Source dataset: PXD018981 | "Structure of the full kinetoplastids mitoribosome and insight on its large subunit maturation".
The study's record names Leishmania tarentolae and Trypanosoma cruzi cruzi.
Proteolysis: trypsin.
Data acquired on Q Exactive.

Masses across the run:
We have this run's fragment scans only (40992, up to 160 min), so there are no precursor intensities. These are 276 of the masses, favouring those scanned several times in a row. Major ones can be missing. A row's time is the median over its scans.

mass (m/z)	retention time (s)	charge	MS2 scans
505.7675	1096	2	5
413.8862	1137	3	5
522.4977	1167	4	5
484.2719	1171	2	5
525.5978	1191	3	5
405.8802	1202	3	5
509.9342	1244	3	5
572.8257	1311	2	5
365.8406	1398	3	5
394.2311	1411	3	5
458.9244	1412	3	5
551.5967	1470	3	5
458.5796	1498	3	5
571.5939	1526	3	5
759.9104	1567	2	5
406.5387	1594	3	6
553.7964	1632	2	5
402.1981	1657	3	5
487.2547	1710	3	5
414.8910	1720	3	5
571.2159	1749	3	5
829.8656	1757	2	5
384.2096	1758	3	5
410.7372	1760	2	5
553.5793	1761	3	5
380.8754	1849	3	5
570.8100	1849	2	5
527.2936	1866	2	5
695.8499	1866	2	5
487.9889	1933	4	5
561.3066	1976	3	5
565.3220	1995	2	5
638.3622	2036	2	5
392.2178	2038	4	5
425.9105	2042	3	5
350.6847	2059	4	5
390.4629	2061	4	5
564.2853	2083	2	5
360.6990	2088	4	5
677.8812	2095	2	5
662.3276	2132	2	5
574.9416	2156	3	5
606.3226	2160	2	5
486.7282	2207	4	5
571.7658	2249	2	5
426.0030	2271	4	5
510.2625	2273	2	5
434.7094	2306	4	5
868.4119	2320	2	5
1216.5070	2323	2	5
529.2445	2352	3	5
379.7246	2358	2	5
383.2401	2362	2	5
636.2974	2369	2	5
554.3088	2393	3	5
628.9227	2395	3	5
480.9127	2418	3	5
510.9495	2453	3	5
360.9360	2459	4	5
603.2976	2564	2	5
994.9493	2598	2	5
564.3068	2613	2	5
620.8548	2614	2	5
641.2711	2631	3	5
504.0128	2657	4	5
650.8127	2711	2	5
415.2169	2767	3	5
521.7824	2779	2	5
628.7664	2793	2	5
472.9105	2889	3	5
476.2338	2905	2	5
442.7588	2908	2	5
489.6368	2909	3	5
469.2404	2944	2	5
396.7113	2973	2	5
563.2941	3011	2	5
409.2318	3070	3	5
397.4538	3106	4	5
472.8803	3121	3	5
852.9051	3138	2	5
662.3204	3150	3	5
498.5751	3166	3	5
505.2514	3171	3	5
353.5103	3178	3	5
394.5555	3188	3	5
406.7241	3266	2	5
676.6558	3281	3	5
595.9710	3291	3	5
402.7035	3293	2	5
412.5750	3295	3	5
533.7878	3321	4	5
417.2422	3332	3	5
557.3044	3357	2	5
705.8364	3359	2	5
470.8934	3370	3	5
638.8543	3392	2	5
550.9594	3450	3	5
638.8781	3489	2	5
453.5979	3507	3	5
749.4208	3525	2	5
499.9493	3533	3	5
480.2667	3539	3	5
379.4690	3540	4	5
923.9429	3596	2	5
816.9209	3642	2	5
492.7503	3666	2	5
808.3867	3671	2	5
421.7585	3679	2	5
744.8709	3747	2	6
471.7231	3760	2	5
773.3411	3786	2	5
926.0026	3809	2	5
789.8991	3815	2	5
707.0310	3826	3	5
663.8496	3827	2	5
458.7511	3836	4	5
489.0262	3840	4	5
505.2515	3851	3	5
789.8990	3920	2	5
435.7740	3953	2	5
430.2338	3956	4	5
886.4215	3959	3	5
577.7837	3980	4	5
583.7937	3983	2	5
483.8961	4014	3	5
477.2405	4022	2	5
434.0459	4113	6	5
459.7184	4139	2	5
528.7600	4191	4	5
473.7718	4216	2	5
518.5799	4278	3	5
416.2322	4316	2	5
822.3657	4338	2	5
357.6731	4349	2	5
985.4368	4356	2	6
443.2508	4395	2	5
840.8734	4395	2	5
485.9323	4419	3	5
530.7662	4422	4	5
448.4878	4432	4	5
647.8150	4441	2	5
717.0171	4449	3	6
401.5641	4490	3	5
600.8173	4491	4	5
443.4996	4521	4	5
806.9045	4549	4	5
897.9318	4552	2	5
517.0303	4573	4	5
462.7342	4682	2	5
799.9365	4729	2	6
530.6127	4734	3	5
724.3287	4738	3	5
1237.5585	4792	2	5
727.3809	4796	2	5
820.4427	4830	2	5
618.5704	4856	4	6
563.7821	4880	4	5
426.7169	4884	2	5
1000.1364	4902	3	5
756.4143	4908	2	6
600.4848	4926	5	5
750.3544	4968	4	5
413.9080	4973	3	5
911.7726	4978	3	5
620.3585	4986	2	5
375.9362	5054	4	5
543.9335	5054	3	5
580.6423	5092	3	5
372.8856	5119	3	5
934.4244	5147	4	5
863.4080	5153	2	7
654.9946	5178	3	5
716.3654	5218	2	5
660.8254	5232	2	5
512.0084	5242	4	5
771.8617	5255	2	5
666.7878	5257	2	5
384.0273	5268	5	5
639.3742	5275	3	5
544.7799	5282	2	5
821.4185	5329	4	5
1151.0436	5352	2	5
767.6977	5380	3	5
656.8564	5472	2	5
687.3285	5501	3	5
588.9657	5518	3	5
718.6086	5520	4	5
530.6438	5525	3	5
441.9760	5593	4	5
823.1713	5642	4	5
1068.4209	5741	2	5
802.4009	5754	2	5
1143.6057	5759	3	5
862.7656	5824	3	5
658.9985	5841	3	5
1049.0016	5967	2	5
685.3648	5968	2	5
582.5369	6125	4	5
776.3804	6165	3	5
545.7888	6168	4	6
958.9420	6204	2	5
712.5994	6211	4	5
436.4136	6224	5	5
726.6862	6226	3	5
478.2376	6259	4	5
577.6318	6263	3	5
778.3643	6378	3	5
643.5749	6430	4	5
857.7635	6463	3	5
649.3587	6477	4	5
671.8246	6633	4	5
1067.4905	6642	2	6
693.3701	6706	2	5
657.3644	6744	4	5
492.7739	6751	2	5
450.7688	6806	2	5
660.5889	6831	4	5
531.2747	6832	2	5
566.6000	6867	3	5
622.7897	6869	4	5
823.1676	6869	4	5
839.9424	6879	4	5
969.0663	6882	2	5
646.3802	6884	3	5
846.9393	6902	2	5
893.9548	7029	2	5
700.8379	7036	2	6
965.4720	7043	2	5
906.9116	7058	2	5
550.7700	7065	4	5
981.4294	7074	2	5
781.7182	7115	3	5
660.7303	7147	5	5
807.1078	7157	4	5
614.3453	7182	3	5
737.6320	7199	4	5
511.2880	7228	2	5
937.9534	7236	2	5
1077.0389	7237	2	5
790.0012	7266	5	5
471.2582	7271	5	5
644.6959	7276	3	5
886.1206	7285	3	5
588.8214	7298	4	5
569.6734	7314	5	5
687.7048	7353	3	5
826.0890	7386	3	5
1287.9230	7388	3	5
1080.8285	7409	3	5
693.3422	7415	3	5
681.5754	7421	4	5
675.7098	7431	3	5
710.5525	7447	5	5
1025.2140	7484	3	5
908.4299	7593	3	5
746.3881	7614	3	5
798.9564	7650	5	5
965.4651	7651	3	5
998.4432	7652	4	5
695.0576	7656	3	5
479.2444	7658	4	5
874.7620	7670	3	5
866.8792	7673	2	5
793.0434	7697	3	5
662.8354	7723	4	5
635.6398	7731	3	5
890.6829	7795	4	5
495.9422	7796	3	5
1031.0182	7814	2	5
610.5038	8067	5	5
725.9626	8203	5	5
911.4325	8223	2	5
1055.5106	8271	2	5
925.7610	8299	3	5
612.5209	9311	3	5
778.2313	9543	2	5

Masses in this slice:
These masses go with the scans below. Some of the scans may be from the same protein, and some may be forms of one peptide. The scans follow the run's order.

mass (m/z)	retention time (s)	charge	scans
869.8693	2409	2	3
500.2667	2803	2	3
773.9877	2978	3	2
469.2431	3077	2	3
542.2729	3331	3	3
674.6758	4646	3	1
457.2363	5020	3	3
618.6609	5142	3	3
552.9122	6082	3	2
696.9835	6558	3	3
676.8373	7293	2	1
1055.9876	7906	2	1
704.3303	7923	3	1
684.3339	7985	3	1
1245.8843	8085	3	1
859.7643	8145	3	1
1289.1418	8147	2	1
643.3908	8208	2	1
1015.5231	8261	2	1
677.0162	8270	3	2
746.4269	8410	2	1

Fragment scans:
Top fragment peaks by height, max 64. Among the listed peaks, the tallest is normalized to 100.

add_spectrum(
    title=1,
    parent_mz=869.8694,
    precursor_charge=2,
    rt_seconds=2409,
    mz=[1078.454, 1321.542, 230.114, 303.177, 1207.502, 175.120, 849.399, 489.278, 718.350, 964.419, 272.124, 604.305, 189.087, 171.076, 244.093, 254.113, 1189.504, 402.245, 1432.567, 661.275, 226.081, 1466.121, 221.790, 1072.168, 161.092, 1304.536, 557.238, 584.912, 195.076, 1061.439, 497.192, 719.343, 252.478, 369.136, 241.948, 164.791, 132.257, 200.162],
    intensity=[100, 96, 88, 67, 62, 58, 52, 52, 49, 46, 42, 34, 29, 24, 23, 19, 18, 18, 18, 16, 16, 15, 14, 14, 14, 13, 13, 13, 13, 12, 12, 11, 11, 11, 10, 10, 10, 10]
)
Interpreted peaks:
* 175.120 = y1
* 303.177 = y2
* 402.245 = y3
* 489.278 = y4
* 604.305 = y5
* 718.350 = y6
* 964.419 = y8
* 1078.454 = y9
* 1207.502 = y10
* 1321.542 = y11
* 189.087 = b2
* 661.275 = b6
* 1061.439 = y9-NH3
* 1432.567 = y12-NH3
* 171.076 = b2-H2O
* 272.124 = b3-H2O
* 161.092 = a2
* 226.081 = NE-H2O internal
* 230.114 = TQ internal
* 244.093 = NE internal
Best candidate: STTQNENDMNDSVQR (confidence 99%)

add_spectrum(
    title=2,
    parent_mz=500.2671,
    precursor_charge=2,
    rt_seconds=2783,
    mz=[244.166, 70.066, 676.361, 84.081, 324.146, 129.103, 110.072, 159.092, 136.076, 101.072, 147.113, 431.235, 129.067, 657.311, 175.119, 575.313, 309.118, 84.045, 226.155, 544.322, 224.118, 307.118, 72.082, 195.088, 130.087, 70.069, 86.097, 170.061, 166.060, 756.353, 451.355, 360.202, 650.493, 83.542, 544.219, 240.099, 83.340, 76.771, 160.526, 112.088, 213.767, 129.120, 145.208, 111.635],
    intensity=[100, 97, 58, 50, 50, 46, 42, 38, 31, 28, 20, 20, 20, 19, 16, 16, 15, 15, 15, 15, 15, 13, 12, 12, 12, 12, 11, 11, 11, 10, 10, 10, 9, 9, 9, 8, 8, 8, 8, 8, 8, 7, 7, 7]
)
Interpreted peaks:
* 147.113 = y1
* 244.166 = y2
* 129.067 = b2
* 544.219 = b5
* 657.311 = b6
* 129.103 = y1-H2O
* 130.087 = y1-NH3
* 226.155 = y2-H2O
* 101.072 = a2
* 70.066 = P immonium
* 72.082 = V immonium
* 84.081 = K-NH3 immonium
* 86.097 = L/I immonium
* 110.072 = H immonium
* 136.076 = Y immonium
Best candidate: AGDYHLVPK (confidence 99%)

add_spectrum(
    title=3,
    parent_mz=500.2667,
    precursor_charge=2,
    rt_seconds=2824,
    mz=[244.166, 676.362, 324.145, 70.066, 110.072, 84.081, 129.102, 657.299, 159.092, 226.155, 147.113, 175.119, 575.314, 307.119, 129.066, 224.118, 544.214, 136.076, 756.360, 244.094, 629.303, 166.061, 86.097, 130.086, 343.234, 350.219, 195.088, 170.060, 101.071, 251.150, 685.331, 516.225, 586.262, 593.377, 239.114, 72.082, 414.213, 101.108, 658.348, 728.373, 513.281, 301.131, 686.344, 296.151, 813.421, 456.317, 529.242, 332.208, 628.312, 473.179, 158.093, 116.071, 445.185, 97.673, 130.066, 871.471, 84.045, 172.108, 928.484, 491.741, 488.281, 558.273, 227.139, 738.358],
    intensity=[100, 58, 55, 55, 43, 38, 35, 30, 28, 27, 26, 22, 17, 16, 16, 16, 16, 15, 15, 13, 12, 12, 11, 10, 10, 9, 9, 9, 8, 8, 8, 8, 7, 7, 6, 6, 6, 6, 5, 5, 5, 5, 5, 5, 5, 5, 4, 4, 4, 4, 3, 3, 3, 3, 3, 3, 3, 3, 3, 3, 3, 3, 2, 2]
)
Same precursor as scan 2. The peaks in common include that scan's b2, b5, b6, y1 and y2.
Interpreted peaks:
* 147.113 = y1
* 244.166 = y2
* 343.234 = y3
* 456.317 = y4
* 593.377 = y5
* 871.471 = y7
* 928.484 = y8
* 129.066 = b2
* 244.094 = b3
* 544.214 = b5
* 657.299 = b6
* 756.360 = b7
* 129.102 = y1-H2O
* 130.086 = y1-NH3
* 226.155 = y2-H2O
* 227.139 = y2-NH3
* 738.358 = b7-H2O
* 101.071 = a2
* 629.303 = a6
* 728.373 = a7
* 251.150 = HL internal
* 301.131 = YH internal
* 350.219 = HLV internal
* 414.213 = YHL internal
* 473.179 = GDYH internal
* 513.281 = YHLV internal
* 529.242 = DYHL internal
* 70.066 = P immonium
* 72.082 = V immonium
* 84.081 = K-NH3 immonium
* 86.097 = L/I immonium
* 101.108 = K immonium
* 110.072 = H immonium
* 136.076 = Y immonium
Best candidate: AGDYHLVPK (confidence 99%)
Probable second peptide in the scan: WHTSALER [z=2] - y1 175.119, b2 324.145, y4 488.281, y5 575.314, y6 676.362, y7 813.421

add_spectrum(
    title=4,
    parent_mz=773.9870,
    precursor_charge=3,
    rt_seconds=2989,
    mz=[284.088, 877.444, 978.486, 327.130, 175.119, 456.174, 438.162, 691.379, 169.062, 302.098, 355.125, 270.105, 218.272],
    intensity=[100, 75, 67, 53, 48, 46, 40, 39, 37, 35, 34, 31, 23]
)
Interpreted peaks:
* 175.119 = y1
* 691.379 = y7
* 877.444 = y9
* 978.486 = y10
* 302.098 = b3
* 169.062 = b2-H2O
* 284.088 = b3-H2O
* 355.125 = b4-H2O
* 456.174 = b5-H2O
Best candidate: EGDATGEEDDEGHTGEGTSSALR (confidence 60%)

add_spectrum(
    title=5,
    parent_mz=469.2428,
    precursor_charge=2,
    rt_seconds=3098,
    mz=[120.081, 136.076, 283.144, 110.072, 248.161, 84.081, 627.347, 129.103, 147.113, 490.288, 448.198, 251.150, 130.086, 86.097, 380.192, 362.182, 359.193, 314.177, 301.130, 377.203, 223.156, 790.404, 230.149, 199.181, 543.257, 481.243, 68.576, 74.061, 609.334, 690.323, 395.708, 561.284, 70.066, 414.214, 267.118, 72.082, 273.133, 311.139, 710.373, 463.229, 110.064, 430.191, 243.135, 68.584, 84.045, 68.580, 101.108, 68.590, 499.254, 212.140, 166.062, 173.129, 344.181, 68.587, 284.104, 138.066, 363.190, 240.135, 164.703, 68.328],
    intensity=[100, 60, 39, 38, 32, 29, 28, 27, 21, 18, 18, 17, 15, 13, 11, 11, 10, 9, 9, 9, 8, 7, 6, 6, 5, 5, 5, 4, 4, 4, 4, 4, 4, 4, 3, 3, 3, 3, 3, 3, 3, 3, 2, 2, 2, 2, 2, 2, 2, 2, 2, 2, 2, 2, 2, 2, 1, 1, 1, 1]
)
Interpreted peaks:
* 147.113 = y1
* 248.161 = y2
* 377.203 = y3
* 490.288 = y4
* 627.347 = y5
* 314.177 = y5²⁺
* 790.404 = y6
* 395.708 = y6²⁺
* 311.139 = b2
* 448.198 = b3
* 561.284 = b4
* 690.323 = b5
* 129.103 = y1-H2O
* 130.086 = y1-NH3
* 230.149 = y2-H2O
* 359.193 = y3-H2O
* 609.334 = y5-H2O
* 430.191 = b3-H2O
* 283.144 = a2
* 223.156 = HL-CO internal
* 243.135 = LE internal
* 251.150 = HL internal
* 273.133 = YH-CO internal
* 301.130 = YH internal
* 344.181 = LET internal
* 362.182 = HLE-H2O internal
* 380.192 = HLE internal
* 414.214 = YHL internal
* 481.243 = HLET internal
* 543.257 = YHLE internal
* 74.061 = T immonium
* 84.045 = E-H2O immonium
* 84.081 = K-NH3 immonium
* 86.097 = L/I immonium
* 101.108 = K immonium
* 110.072 = H immonium
* 120.081 = F immonium
* 136.076 = Y immonium
Best candidate: FYHLETK (confidence 99%)

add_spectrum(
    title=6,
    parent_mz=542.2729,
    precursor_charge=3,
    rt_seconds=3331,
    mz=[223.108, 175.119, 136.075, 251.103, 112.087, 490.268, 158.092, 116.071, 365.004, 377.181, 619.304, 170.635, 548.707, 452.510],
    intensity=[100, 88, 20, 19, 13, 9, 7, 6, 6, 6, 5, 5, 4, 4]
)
Interpreted peaks:
* 175.119 = y1
* 377.181 = y3
* 490.268 = y4
* 619.304 = y5
* 251.103 = b2
* 158.092 = y1-NH3
* 223.108 = a2
* 112.087 = R-NH3 immonium
* 136.075 = Y immonium
Best candidate: SYLDRNRTELSDR (confidence 90%)

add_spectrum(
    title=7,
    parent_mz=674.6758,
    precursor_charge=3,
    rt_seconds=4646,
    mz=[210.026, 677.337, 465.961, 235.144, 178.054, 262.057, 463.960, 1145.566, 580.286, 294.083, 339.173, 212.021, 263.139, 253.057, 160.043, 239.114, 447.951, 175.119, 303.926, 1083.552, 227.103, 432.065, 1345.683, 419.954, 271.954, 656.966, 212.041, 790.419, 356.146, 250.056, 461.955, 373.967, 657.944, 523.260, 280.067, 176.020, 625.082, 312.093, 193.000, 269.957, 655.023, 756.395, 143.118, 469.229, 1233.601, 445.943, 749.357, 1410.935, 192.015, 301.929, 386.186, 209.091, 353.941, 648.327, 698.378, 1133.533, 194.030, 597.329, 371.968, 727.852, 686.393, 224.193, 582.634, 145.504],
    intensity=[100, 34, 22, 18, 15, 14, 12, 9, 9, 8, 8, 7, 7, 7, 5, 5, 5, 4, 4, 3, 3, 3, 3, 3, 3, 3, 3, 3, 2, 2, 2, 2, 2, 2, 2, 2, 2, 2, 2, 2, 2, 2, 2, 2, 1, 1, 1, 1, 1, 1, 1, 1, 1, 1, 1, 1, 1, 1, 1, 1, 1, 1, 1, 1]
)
Interpreted peaks:
* 175.119 = y1
* 523.260 = y4
* 580.286 = y5
* 677.337 = y6
* 339.173 = y6²⁺
* 790.419 = y7
* 1145.566 = y10
* 756.395 = y13²⁺
* 263.139 = b2
* 648.327 = b5
* 749.357 = b6
* 1345.683 = b11
* 235.144 = a2
* 356.146 = PEE internal
* 386.186 = FTH internal
* 469.229 = PEEL internal
Best candidate: VYFTHTKPEELPGGYQR (confidence 99%)

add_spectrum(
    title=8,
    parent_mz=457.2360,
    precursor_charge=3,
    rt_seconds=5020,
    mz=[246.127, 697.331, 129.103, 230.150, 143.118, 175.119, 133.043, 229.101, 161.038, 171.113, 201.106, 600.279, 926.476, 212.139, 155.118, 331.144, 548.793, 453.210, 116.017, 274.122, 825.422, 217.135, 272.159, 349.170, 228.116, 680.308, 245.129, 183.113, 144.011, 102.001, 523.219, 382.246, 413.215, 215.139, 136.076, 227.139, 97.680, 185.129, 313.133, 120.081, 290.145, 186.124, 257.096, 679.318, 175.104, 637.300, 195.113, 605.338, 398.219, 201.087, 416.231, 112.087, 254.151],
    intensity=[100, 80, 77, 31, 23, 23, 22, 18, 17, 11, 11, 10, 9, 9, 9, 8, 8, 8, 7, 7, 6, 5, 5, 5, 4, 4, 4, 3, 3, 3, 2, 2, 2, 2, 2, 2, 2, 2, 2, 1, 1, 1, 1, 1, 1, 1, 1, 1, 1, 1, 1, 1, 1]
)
Interpreted peaks:
* 175.119 = y1
* 290.145 = y2
* 453.210 = y3
* 600.279 = y4
* 697.331 = y5
* 349.170 = y5²⁺
* 825.422 = y6
* 413.215 = y6²⁺
* 926.476 = y7
* 548.793 = y9²⁺
* 605.338 = y10²⁺
* 274.122 = b2
* 331.144 = b3
* 679.318 = y5-H2O
* 680.308 = y5-NH3
* 313.133 = b3-H2O
* 133.043 = a1
* 246.127 = a2
* 143.118 = IG-CO internal
* 171.113 = IG internal
* 212.139 = TK-H2O internal
* 215.139 = IT internal
* 217.135 = PF-CO internal
* 230.150 = TK internal
* 245.129 = PF internal
* 254.151 = GIT-H2O internal
* 272.159 = GIT internal
* 523.219 = PFYD internal
* 112.087 = R-NH3 immonium
* 120.081 = F immonium
* 136.076 = Y immonium
Best candidate: C[Carbamidomethyl]IGITKPFYDR (confidence 99%)

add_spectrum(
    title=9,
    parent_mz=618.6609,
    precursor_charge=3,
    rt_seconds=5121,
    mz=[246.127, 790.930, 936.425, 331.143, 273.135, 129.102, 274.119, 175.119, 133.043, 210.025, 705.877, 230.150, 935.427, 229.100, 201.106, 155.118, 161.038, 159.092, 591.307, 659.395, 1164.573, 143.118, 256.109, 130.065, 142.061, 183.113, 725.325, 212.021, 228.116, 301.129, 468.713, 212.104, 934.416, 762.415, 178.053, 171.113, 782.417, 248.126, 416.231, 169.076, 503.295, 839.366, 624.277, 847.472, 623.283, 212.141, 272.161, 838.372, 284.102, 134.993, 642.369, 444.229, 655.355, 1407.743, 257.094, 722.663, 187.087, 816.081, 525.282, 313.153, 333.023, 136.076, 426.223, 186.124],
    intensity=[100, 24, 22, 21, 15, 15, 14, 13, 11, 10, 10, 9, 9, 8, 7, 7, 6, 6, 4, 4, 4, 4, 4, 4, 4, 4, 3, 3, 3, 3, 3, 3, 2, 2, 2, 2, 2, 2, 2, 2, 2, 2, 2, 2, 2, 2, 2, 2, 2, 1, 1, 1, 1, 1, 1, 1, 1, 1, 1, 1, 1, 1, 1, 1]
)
Relative to scan 8, the neutral mass is about 484.27 Da heavier. Shared peaks include scan 8's b2, b3 and y1. Shifted by that mass, divided by the ion's charge: scan 8's y5²⁺ to 591.307 (y9²⁺ here), y6²⁺ to 655.355 (y10²⁺ here), y9²⁺ to 790.930 (y13²⁺ here), y10²⁺ to 847.472 (y14²⁺ here).
Interpreted peaks:
* 175.119 = y1
* 503.295 = y4
* 659.395 = y5
* 591.307 = y9²⁺
* 655.355 = y10²⁺
* 705.877 = y11²⁺
* 762.415 = y12²⁺
* 790.930 = y13²⁺
* 847.472 = y14²⁺
* 274.119 = b2
* 331.143 = b3
* 444.229 = b4
* 186.124 = y3-H2O²⁺
* 642.369 = y5-NH3
* 1164.573 = y9-NH3
* 782.417 = y13-NH3²⁺
* 256.109 = b2-H2O
* 133.043 = a1
* 246.127 = a2
* 416.231 = a4
* 143.118 = IG-CO internal
* 171.113 = IG internal
* 212.141 = TK-H2O internal
* 230.150 = TK internal
* 272.161 = GIT internal
* 136.076 = Y immonium
Best candidate: C[Carbamidomethyl]IGITKPFYDRNTLR (confidence 99%)

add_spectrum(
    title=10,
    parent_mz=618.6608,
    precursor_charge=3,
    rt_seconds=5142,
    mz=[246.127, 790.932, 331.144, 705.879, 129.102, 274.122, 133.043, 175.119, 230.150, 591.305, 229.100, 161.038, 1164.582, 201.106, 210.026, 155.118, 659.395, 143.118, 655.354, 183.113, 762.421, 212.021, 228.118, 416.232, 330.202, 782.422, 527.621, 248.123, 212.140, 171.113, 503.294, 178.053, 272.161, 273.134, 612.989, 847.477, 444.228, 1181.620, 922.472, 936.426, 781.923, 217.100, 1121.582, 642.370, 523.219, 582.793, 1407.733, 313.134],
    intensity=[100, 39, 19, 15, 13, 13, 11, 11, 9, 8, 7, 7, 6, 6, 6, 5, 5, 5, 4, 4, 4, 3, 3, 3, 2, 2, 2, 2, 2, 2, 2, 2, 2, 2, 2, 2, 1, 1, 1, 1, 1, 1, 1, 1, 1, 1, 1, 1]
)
Same precursor as scan 9 and at about the same time. Recurring here: scan 9's y4, y5, y9²⁺, y10²⁺, y11²⁺, y12²⁺, y13²⁺ and y14²⁺.
Interpreted peaks:
* 175.119 = y1
* 503.294 = y4
* 659.395 = y5
* 330.202 = y5²⁺
* 591.305 = y9²⁺
* 655.354 = y10²⁺
* 705.879 = y11²⁺
* 762.421 = y12²⁺
* 790.932 = y13²⁺
* 527.621 = y13³⁺
* 847.477 = y14²⁺
* 274.122 = b2
* 331.144 = b3
* 444.228 = b4
* 642.370 = y5-NH3
* 1164.582 = y9-NH3
* 582.793 = y9-NH3²⁺
* 781.923 = y13-H2O²⁺
* 782.422 = y13-NH3²⁺
* 313.134 = b3-H2O
* 133.043 = a1
* 246.127 = a2
* 416.232 = a4
* 612.989 = parent-NH3³⁺
* 143.118 = IG-CO internal
* 171.113 = IG internal
* 212.140 = TK-H2O internal
* 230.150 = TK internal
* 272.161 = GIT internal
* 523.219 = PFYD internal
Best candidate: C[Carbamidomethyl]IGITKPFYDRNTLR (confidence 99%)

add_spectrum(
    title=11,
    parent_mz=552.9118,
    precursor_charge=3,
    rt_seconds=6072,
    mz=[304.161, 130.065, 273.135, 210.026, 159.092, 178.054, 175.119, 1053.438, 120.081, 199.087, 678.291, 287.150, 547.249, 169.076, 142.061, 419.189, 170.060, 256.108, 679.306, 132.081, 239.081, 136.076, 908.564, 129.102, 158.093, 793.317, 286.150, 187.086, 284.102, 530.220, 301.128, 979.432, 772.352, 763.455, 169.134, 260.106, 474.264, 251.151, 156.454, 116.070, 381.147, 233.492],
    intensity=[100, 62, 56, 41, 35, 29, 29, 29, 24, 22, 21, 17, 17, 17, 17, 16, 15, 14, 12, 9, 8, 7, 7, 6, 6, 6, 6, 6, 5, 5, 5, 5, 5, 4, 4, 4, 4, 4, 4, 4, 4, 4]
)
Interpreted peaks:
* 175.119 = y1
* 304.161 = y2
* 419.189 = y3
* 547.249 = y4
* 678.291 = y5
* 793.317 = y6
* 1053.438 = y8
* 301.128 = b2
* 979.432 = b7
* 158.093 = y1-NH3
* 286.150 = y2-H2O
* 530.220 = y4-NH3
* 284.102 = b2-NH3
* 273.135 = a2
* 260.106 = MQ internal
* 120.081 = F immonium
* 136.076 = Y immonium
* 159.092 = W immonium
Best candidate: NWFRPYDMQDER (confidence 98%)

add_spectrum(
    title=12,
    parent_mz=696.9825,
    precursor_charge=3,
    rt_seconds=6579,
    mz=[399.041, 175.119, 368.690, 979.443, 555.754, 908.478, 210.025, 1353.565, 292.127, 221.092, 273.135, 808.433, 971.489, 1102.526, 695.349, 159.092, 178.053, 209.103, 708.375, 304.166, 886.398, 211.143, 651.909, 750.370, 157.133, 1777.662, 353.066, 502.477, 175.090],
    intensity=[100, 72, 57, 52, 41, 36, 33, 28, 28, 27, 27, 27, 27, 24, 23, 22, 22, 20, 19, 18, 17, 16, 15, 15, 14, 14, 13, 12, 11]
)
Compared with scan 11, this peptide measures about 432.21 Da heavier. Shared peaks include scan 11's b7, y1 and y2.
Interpreted peaks:
* 175.119 = y1
* 304.166 = y2
* 368.690 = y5²⁺
* 979.443 = b7
* 1353.565 = b10
* 886.398 = y13-NH3²⁺
* 273.135 = a2
* 159.092 = W immonium
Best candidate: NWFRPYDMQDERFER (confidence 90%)

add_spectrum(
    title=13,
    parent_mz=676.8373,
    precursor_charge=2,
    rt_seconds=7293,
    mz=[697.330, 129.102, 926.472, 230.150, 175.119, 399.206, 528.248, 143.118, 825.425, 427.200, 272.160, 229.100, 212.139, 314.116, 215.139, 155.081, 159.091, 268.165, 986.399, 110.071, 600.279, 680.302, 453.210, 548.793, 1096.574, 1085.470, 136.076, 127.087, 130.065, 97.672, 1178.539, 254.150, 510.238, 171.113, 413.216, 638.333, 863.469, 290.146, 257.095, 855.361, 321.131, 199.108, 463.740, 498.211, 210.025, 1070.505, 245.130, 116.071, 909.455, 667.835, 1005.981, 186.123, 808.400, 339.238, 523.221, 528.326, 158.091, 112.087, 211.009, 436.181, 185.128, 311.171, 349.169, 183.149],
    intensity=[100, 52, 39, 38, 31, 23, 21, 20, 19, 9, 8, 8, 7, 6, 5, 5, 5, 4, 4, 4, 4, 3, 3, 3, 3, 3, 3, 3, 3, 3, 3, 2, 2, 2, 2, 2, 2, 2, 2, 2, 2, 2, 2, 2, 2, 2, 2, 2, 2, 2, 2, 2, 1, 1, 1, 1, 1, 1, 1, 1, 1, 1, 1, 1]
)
Compared with scan 8, this peptide measures about 17.03 Da lighter. Recurring here: that scan's y3, y4, y5, y5²⁺, y6, y6²⁺, y7 and y9²⁺. Shifted by that mass: scan 8's b2 to 257.095, b3 to 314.116.
Interpreted peaks:
* 175.119 = y1
* 290.146 = y2
* 453.210 = y3
* 600.279 = y4
* 697.330 = y5
* 349.169 = y5²⁺
* 825.425 = y6
* 413.216 = y6²⁺
* 926.472 = y7
* 463.740 = y7²⁺
* 1096.574 = y9
* 548.793 = y9²⁺
* 257.095 = b2
* 314.116 = b3
* 427.200 = b4
* 528.248 = b5
* 158.091 = y1-NH3
* 436.181 = y3-NH3
* 680.302 = y5-NH3
* 808.400 = y6-NH3
* 510.238 = b5-H2O
* 638.333 = b6-H2O
* 229.100 = a2
* 399.206 = a4
* 667.835 = parent-H2O²⁺
* 143.118 = IG-CO internal
* 171.113 = IG internal
* 212.139 = TK-H2O internal
* 215.139 = IT internal
* 230.150 = TK internal
* 245.130 = PF internal
* 254.150 = GIT-H2O internal
* 272.160 = GIT internal
* 523.221 = PFYD internal
* 112.087 = R-NH3 immonium
* 136.076 = Y immonium
Best candidate: C[Pyro-carbamidomethyl]IGITKPFYDR (confidence 75%)

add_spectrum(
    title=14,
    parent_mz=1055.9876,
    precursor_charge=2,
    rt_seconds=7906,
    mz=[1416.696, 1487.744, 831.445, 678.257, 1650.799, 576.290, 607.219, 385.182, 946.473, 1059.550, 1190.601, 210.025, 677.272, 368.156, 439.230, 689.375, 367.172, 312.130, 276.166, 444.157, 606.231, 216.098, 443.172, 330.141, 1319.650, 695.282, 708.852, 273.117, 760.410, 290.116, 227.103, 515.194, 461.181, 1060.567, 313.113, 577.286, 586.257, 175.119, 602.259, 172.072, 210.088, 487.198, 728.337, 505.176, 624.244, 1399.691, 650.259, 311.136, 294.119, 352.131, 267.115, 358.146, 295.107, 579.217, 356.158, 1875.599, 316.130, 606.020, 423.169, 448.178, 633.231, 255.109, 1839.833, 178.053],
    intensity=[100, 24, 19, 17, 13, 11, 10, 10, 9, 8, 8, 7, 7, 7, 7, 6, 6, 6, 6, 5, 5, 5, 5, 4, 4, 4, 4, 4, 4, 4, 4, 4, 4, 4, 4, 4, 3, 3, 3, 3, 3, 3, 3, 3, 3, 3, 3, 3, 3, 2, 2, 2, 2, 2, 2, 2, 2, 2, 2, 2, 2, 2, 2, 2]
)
Interpreted peaks:
* 175.119 = y1
* 276.166 = y2
* 439.230 = y3
* 576.290 = y4
* 689.375 = y5
* 760.410 = y6
* 831.445 = y7
* 946.473 = y8
* 1059.550 = y9
* 1190.601 = y10
* 1319.650 = y11
* 1416.696 = y12
* 708.852 = y12²⁺
* 1487.744 = y13
* 1650.799 = y14
* 172.072 = b2
* 273.117 = b3
* 330.141 = b4
* 461.181 = b5
* 624.244 = b6
* 695.282 = b7
* 255.109 = b3-H2O
* 312.130 = b4-H2O
* 313.113 = b4-NH3
* 443.172 = b5-H2O
* 444.157 = b5-NH3
* 606.231 = b6-H2O
* 607.219 = b6-NH3
* 677.272 = b7-H2O
* 678.257 = b7-NH3
* 216.098 = NT internal
* 227.103 = PE internal
* 290.116 = TGM internal
* 352.131 = GMY internal
* 358.146 = PEM internal
* 423.169 = GMYA internal
* 586.257 = PEMLD internal
Best candidate: GNTGMYAPEMLDAALHYTR (confidence 99%)

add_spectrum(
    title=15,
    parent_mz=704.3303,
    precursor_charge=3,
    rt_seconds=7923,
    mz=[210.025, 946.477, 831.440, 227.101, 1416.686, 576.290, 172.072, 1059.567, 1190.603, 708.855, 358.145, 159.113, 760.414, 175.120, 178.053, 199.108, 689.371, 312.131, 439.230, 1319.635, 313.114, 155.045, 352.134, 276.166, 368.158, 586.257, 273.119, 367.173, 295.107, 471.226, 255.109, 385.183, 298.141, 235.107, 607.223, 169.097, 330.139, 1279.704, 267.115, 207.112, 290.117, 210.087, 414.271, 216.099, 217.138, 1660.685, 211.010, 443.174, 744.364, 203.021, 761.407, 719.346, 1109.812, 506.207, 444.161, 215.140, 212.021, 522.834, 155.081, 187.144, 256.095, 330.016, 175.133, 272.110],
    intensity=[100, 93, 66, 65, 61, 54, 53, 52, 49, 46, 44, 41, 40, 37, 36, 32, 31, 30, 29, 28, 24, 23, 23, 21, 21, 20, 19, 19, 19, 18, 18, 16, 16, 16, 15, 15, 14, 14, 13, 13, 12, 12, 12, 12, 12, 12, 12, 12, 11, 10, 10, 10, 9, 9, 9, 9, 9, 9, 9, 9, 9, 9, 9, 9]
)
The same neutral mass as scan 14, at another charge and at about the same time. Recurring here: scan 14's y6, y7, y8, y9, y10, y11, y12 and y12²⁺.
Interpreted peaks:
* 175.120 = y1
* 276.166 = y2
* 439.230 = y3
* 576.290 = y4
* 689.371 = y5
* 760.414 = y6
* 831.440 = y7
* 946.477 = y8
* 1059.567 = y9
* 1190.603 = y10
* 1319.635 = y11
* 1416.686 = y12
* 708.855 = y12²⁺
* 744.364 = y13²⁺
* 172.072 = b2
* 273.119 = b3
* 330.139 = b4
* 155.045 = b2-NH3
* 255.109 = b3-H2O
* 256.095 = b3-NH3
* 312.131 = b4-H2O
* 313.114 = b4-NH3
* 443.174 = b5-H2O
* 444.161 = b5-NH3
* 607.223 = b6-NH3
* 169.097 = AP internal
* 199.108 = PE-CO internal
* 207.112 = YA-CO internal
* 216.099 = NT internal
* 227.101 = PE internal
* 235.107 = YA internal
* 290.117 = TGM internal
* 298.141 = APE internal
* 352.134 = GMY internal
* 358.145 = PEM internal
* 471.226 = PEML internal
* 586.257 = PEMLD internal
Best candidate: GNTGMYAPEMLDAALHYTR (confidence 99%)

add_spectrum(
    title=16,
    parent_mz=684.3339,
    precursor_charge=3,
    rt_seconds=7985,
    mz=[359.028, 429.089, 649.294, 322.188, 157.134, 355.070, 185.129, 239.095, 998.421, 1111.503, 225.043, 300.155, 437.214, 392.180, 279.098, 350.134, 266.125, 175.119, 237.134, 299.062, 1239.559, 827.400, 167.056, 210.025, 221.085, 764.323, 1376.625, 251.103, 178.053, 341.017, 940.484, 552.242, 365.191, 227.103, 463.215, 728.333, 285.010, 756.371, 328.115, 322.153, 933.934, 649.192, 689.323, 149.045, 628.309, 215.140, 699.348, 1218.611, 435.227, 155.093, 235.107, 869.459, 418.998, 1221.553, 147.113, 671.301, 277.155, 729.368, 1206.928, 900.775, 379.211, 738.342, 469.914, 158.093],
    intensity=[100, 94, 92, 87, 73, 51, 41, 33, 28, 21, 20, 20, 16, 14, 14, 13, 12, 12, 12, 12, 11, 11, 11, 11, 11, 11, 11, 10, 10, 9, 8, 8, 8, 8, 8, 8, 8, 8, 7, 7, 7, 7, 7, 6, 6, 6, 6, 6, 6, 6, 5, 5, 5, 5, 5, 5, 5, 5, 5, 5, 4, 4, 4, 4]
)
Interpreted peaks:
* 175.119 = y1
* 322.188 = y2
* 437.214 = y3
* 552.242 = y4
* 649.294 = y5
* 764.323 = y6
* 998.421 = y8
* 1111.503 = y9
* 1239.559 = y10
* 1376.625 = y11
* 738.342 = y12²⁺
* 933.934 = y15²⁺
* 185.129 = b2
* 300.155 = b3
* 463.215 = b4
* 940.484 = b8
* 158.093 = y1-NH3
* 1221.553 = y10-H2O
* 157.134 = a2
* 435.227 = a4
* 235.107 = SF internal
* 237.134 = VH internal
* 251.103 = DY-CO internal
* 266.125 = HQ internal
* 277.155 = YL internal
* 279.098 = DY internal
* 328.115 = DPD internal
* 350.134 = ADY internal
* 365.191 = VHQ internal
* 379.211 = HQL internal
* 392.180 = DYL internal
Best candidate: LADYLVHQLSFDPDDFR (confidence 99%)

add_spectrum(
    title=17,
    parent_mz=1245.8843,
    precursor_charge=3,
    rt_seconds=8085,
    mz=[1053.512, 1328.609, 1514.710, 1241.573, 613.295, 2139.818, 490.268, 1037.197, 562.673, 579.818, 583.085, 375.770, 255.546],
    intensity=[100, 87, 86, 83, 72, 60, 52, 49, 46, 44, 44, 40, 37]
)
Interpreted peaks:
* 1053.512 = y9
* 1241.573 = y11
* 1328.609 = y12
* 1514.710 = y13
* 613.295 = b6
Best candidate: HSSTTVGTSSGADTASDDAMDLIWSGMPDVHDAMLR as its M+1 isotope (confidence 60%)

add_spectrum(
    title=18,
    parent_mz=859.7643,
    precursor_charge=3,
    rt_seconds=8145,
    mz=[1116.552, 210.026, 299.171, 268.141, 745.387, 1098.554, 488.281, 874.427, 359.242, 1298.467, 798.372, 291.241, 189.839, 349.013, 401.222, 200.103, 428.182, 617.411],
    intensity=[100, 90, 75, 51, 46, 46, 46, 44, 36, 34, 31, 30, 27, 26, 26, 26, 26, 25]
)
Interpreted peaks:
* 359.242 = y3
* 488.281 = y4
* 745.387 = y6
* 874.427 = y7
* 1116.552 = y9
* 299.171 = b3
* 1098.554 = y9-H2O
* 200.103 = AQ internal
Best candidate: VAQVMYTPIEETVELEQEEALR (confidence 90%)

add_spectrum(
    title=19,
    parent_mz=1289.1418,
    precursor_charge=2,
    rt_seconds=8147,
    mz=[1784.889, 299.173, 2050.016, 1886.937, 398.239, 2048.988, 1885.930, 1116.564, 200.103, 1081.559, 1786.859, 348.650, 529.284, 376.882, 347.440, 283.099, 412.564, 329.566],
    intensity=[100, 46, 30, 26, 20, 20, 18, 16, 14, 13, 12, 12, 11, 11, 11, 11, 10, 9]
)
Interpreted peaks:
* 1116.564 = y9
* 1784.889 = y15
* 1885.930 = y16
* 2048.988 = y17
* 299.173 = b3
* 398.239 = b4
* 529.284 = b5
* 200.103 = AQ internal
* 1886.937 = y16 isotope
Best candidate: VAQVMYTPIEETVELEQEEALR (confidence 90%)

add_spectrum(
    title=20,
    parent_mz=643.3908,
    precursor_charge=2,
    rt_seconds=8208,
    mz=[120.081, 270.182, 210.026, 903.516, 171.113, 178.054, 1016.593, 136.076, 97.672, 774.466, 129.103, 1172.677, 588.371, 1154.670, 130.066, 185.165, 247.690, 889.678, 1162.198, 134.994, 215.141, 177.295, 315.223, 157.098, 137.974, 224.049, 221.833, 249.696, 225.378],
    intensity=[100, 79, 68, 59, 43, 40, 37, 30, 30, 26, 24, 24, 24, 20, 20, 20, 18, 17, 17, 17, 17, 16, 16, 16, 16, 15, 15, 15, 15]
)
Interpreted peaks:
* 588.371 = y5
* 774.466 = y7
* 903.516 = y8
* 1016.593 = y9
* 1172.677 = y11
* 171.113 = b2
* 270.182 = b3
* 129.103 = y1-H2O
* 1154.670 = y11-H2O
Best candidate: IGVLESVIQSLK (confidence 99%)

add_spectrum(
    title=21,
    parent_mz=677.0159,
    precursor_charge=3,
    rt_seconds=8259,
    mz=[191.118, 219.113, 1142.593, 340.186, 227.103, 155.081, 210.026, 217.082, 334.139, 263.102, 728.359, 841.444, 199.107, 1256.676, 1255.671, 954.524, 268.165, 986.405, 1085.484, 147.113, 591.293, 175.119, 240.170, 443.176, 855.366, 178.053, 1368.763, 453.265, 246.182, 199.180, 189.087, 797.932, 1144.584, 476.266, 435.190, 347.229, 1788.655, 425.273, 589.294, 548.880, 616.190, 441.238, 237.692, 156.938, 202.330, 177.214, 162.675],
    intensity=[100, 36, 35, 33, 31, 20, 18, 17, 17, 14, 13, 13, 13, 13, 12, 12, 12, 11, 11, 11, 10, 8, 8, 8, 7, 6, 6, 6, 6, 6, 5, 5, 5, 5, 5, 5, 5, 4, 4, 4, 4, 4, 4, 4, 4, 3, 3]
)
Interpreted peaks:
* 147.113 = y1
* 246.182 = y2
* 347.229 = y3
* 476.266 = y4
* 591.293 = y5
* 728.359 = y6
* 841.444 = y7
* 954.524 = y8
* 1142.593 = y10
* 1255.671 = y11
* 1368.763 = y12
* 797.932 = y14²⁺
* 219.113 = b2
* 334.139 = b3
* 435.190 = b4
* 191.118 = a2
* 189.087 = DT-CO internal
* 199.107 = TP internal
* 217.082 = DT internal
* 227.103 = PE internal
* 263.102 = FD internal
* 340.186 = PEL internal
* 441.238 = TPEL internal
* 443.176 = DTPE internal
* 1256.676 = y11 isotope
Best candidate: AFDTPELIGMLLHDETVK (confidence 99%)
Probable second peptide in the scan: GPIVMELDC[Carbamidomethyl]YR [z=2] - b2 155.081, y1 175.119, b3 268.165, y6 855.366, y7 986.405, y8 1085.484

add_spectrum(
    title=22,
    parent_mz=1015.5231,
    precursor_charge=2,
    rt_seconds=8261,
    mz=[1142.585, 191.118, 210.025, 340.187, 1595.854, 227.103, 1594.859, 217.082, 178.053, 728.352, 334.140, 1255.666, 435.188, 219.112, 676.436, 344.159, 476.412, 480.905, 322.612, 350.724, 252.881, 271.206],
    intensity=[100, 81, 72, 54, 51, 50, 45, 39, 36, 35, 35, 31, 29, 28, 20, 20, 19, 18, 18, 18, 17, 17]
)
Interpreted peaks:
* 728.352 = y6
* 1142.585 = y10
* 1255.666 = y11
* 1594.859 = y14
* 219.112 = b2
* 334.140 = b3
* 435.188 = b4
* 191.118 = a2
* 217.082 = DT internal
* 227.103 = PE internal
* 340.187 = PEL internal
* 1595.854 = y14 isotope
Best candidate: AFDTPELIGMLLHDETVK as its M+1 isotope (confidence 90%)

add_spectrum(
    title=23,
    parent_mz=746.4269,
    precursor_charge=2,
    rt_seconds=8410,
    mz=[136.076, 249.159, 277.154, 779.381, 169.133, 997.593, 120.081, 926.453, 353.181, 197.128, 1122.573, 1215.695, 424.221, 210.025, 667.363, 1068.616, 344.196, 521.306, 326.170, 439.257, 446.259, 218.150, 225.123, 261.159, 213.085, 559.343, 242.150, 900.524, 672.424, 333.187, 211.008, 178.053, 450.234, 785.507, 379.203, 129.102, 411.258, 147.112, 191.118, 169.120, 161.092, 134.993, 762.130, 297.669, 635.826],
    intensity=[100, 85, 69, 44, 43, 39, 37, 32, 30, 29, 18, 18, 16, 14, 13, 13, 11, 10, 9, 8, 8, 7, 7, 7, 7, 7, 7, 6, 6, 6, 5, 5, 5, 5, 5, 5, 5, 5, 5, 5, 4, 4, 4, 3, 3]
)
Interpreted peaks:
* 147.112 = y1
* 218.150 = y2
* 446.259 = y4
* 559.343 = y5
* 672.424 = y6
* 785.507 = y7
* 900.524 = y8
* 997.593 = y9
* 1068.616 = y10
* 1215.695 = y11
* 277.154 = b2
* 424.221 = b3
* 129.102 = y1-H2O
* 249.159 = a2
* 213.085 = PD internal
* 261.159 = LF internal
* 326.170 = PDL internal
* 667.363 = PDLLLD internal
* 120.081 = F immonium
* 136.076 = Y immonium
Best candidate: YLFAPDLLLDIAK (confidence 99%)

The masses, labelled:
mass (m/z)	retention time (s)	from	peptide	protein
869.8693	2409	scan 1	STTQNENDMNDSVQR	Uncharacterized protein (A0A640KBM2)
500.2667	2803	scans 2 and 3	AGDYHLVPK	Uncharacterized protein (A0A640KFB9)
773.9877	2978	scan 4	EGDATGEEDDEGHTGEGTSSALR (uncertain)	Uncharacterized protein (A0A640KBM2), if the peptide is right
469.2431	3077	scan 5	FYHLETK	Uncharacterized protein (A0A640KFB9)
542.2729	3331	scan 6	SYLDRNRTELSDR	Uncharacterized protein (A0A640KFB9)
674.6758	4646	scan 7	VYFTHTKPEELPGGYQR	Uncharacterized protein (A0A640KBM2)
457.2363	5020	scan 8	C[Carbamidomethyl]IGITKPFYDR	Uncharacterized protein (A0A640KFB9)
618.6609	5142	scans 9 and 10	C[Carbamidomethyl]IGITKPFYDRNTLR	Uncharacterized protein (A0A640KFB9)
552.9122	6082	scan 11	NWFRPYDMQDER	Uncharacterized protein (A0A640KFB9)
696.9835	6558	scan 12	NWFRPYDMQDERFER	Uncharacterized protein (A0A640KFB9)
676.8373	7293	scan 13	C[Pyro-carbamidomethyl]IGITKPFYDR (uncertain)	Uncharacterized protein (A0A640KFB9), if the peptide is right
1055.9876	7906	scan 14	GNTGMYAPEMLDAALHYTR	Uncharacterized protein (A0A640KFB9)
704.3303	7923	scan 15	GNTGMYAPEMLDAALHYTR	Uncharacterized protein (A0A640KFB9)
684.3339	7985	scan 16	LADYLVHQLSFDPDDFR	Uncharacterized protein (A0A640KBM2)
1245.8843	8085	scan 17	HSSTTVGTSSGADTASDDAMDLIWSGMPDVHDAMLR as its M+1 isotope (uncertain)	Uncharacterized protein (A0A640KBM2), if the peptide is right
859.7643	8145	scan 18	VAQVMYTPIEETVELEQEEALR	Uncharacterized protein (A0A640KBM2)
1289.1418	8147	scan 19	VAQVMYTPIEETVELEQEEALR	Uncharacterized protein (A0A640KBM2)
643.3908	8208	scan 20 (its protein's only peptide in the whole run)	IGVLESVIQSLK	ATP synthase, epsilon chain, putative (A0A640KPL8) (rests on one peptide)
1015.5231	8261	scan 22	AFDTPELIGMLLHDETVK as its M+1 isotope	Uncharacterized protein (A0A640KFB9)
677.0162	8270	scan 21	AFDTPELIGMLLHDETVK	Uncharacterized protein (A0A640KFB9)
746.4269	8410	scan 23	YLFAPDLLLDIAK	Uncharacterized protein (A0A640KBM2)

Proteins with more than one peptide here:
- Scans 1, 7, 16, 18, 19 and 23: 5 peptides of Uncharacterized protein (LtaPh_1405900, A0A640KBM2). These scans cover residues 100-114, 294-310, 313-329, 348-369 and 376-388 of its 495 residues. Scans 4 and 17 may belong here too.
- Scans 2, 3, 5, 6, 8, 9, 10, 11, 12, 14, 15, 21 and 22: 9 peptides of Uncharacterized protein (LtaPh_2117000, A0A640KFB9). These scans cover residues 25-33, 45-57, 64-78, 87-93, 98-134 and 141-155 of its 544 residues. Scan 13 may belong here too.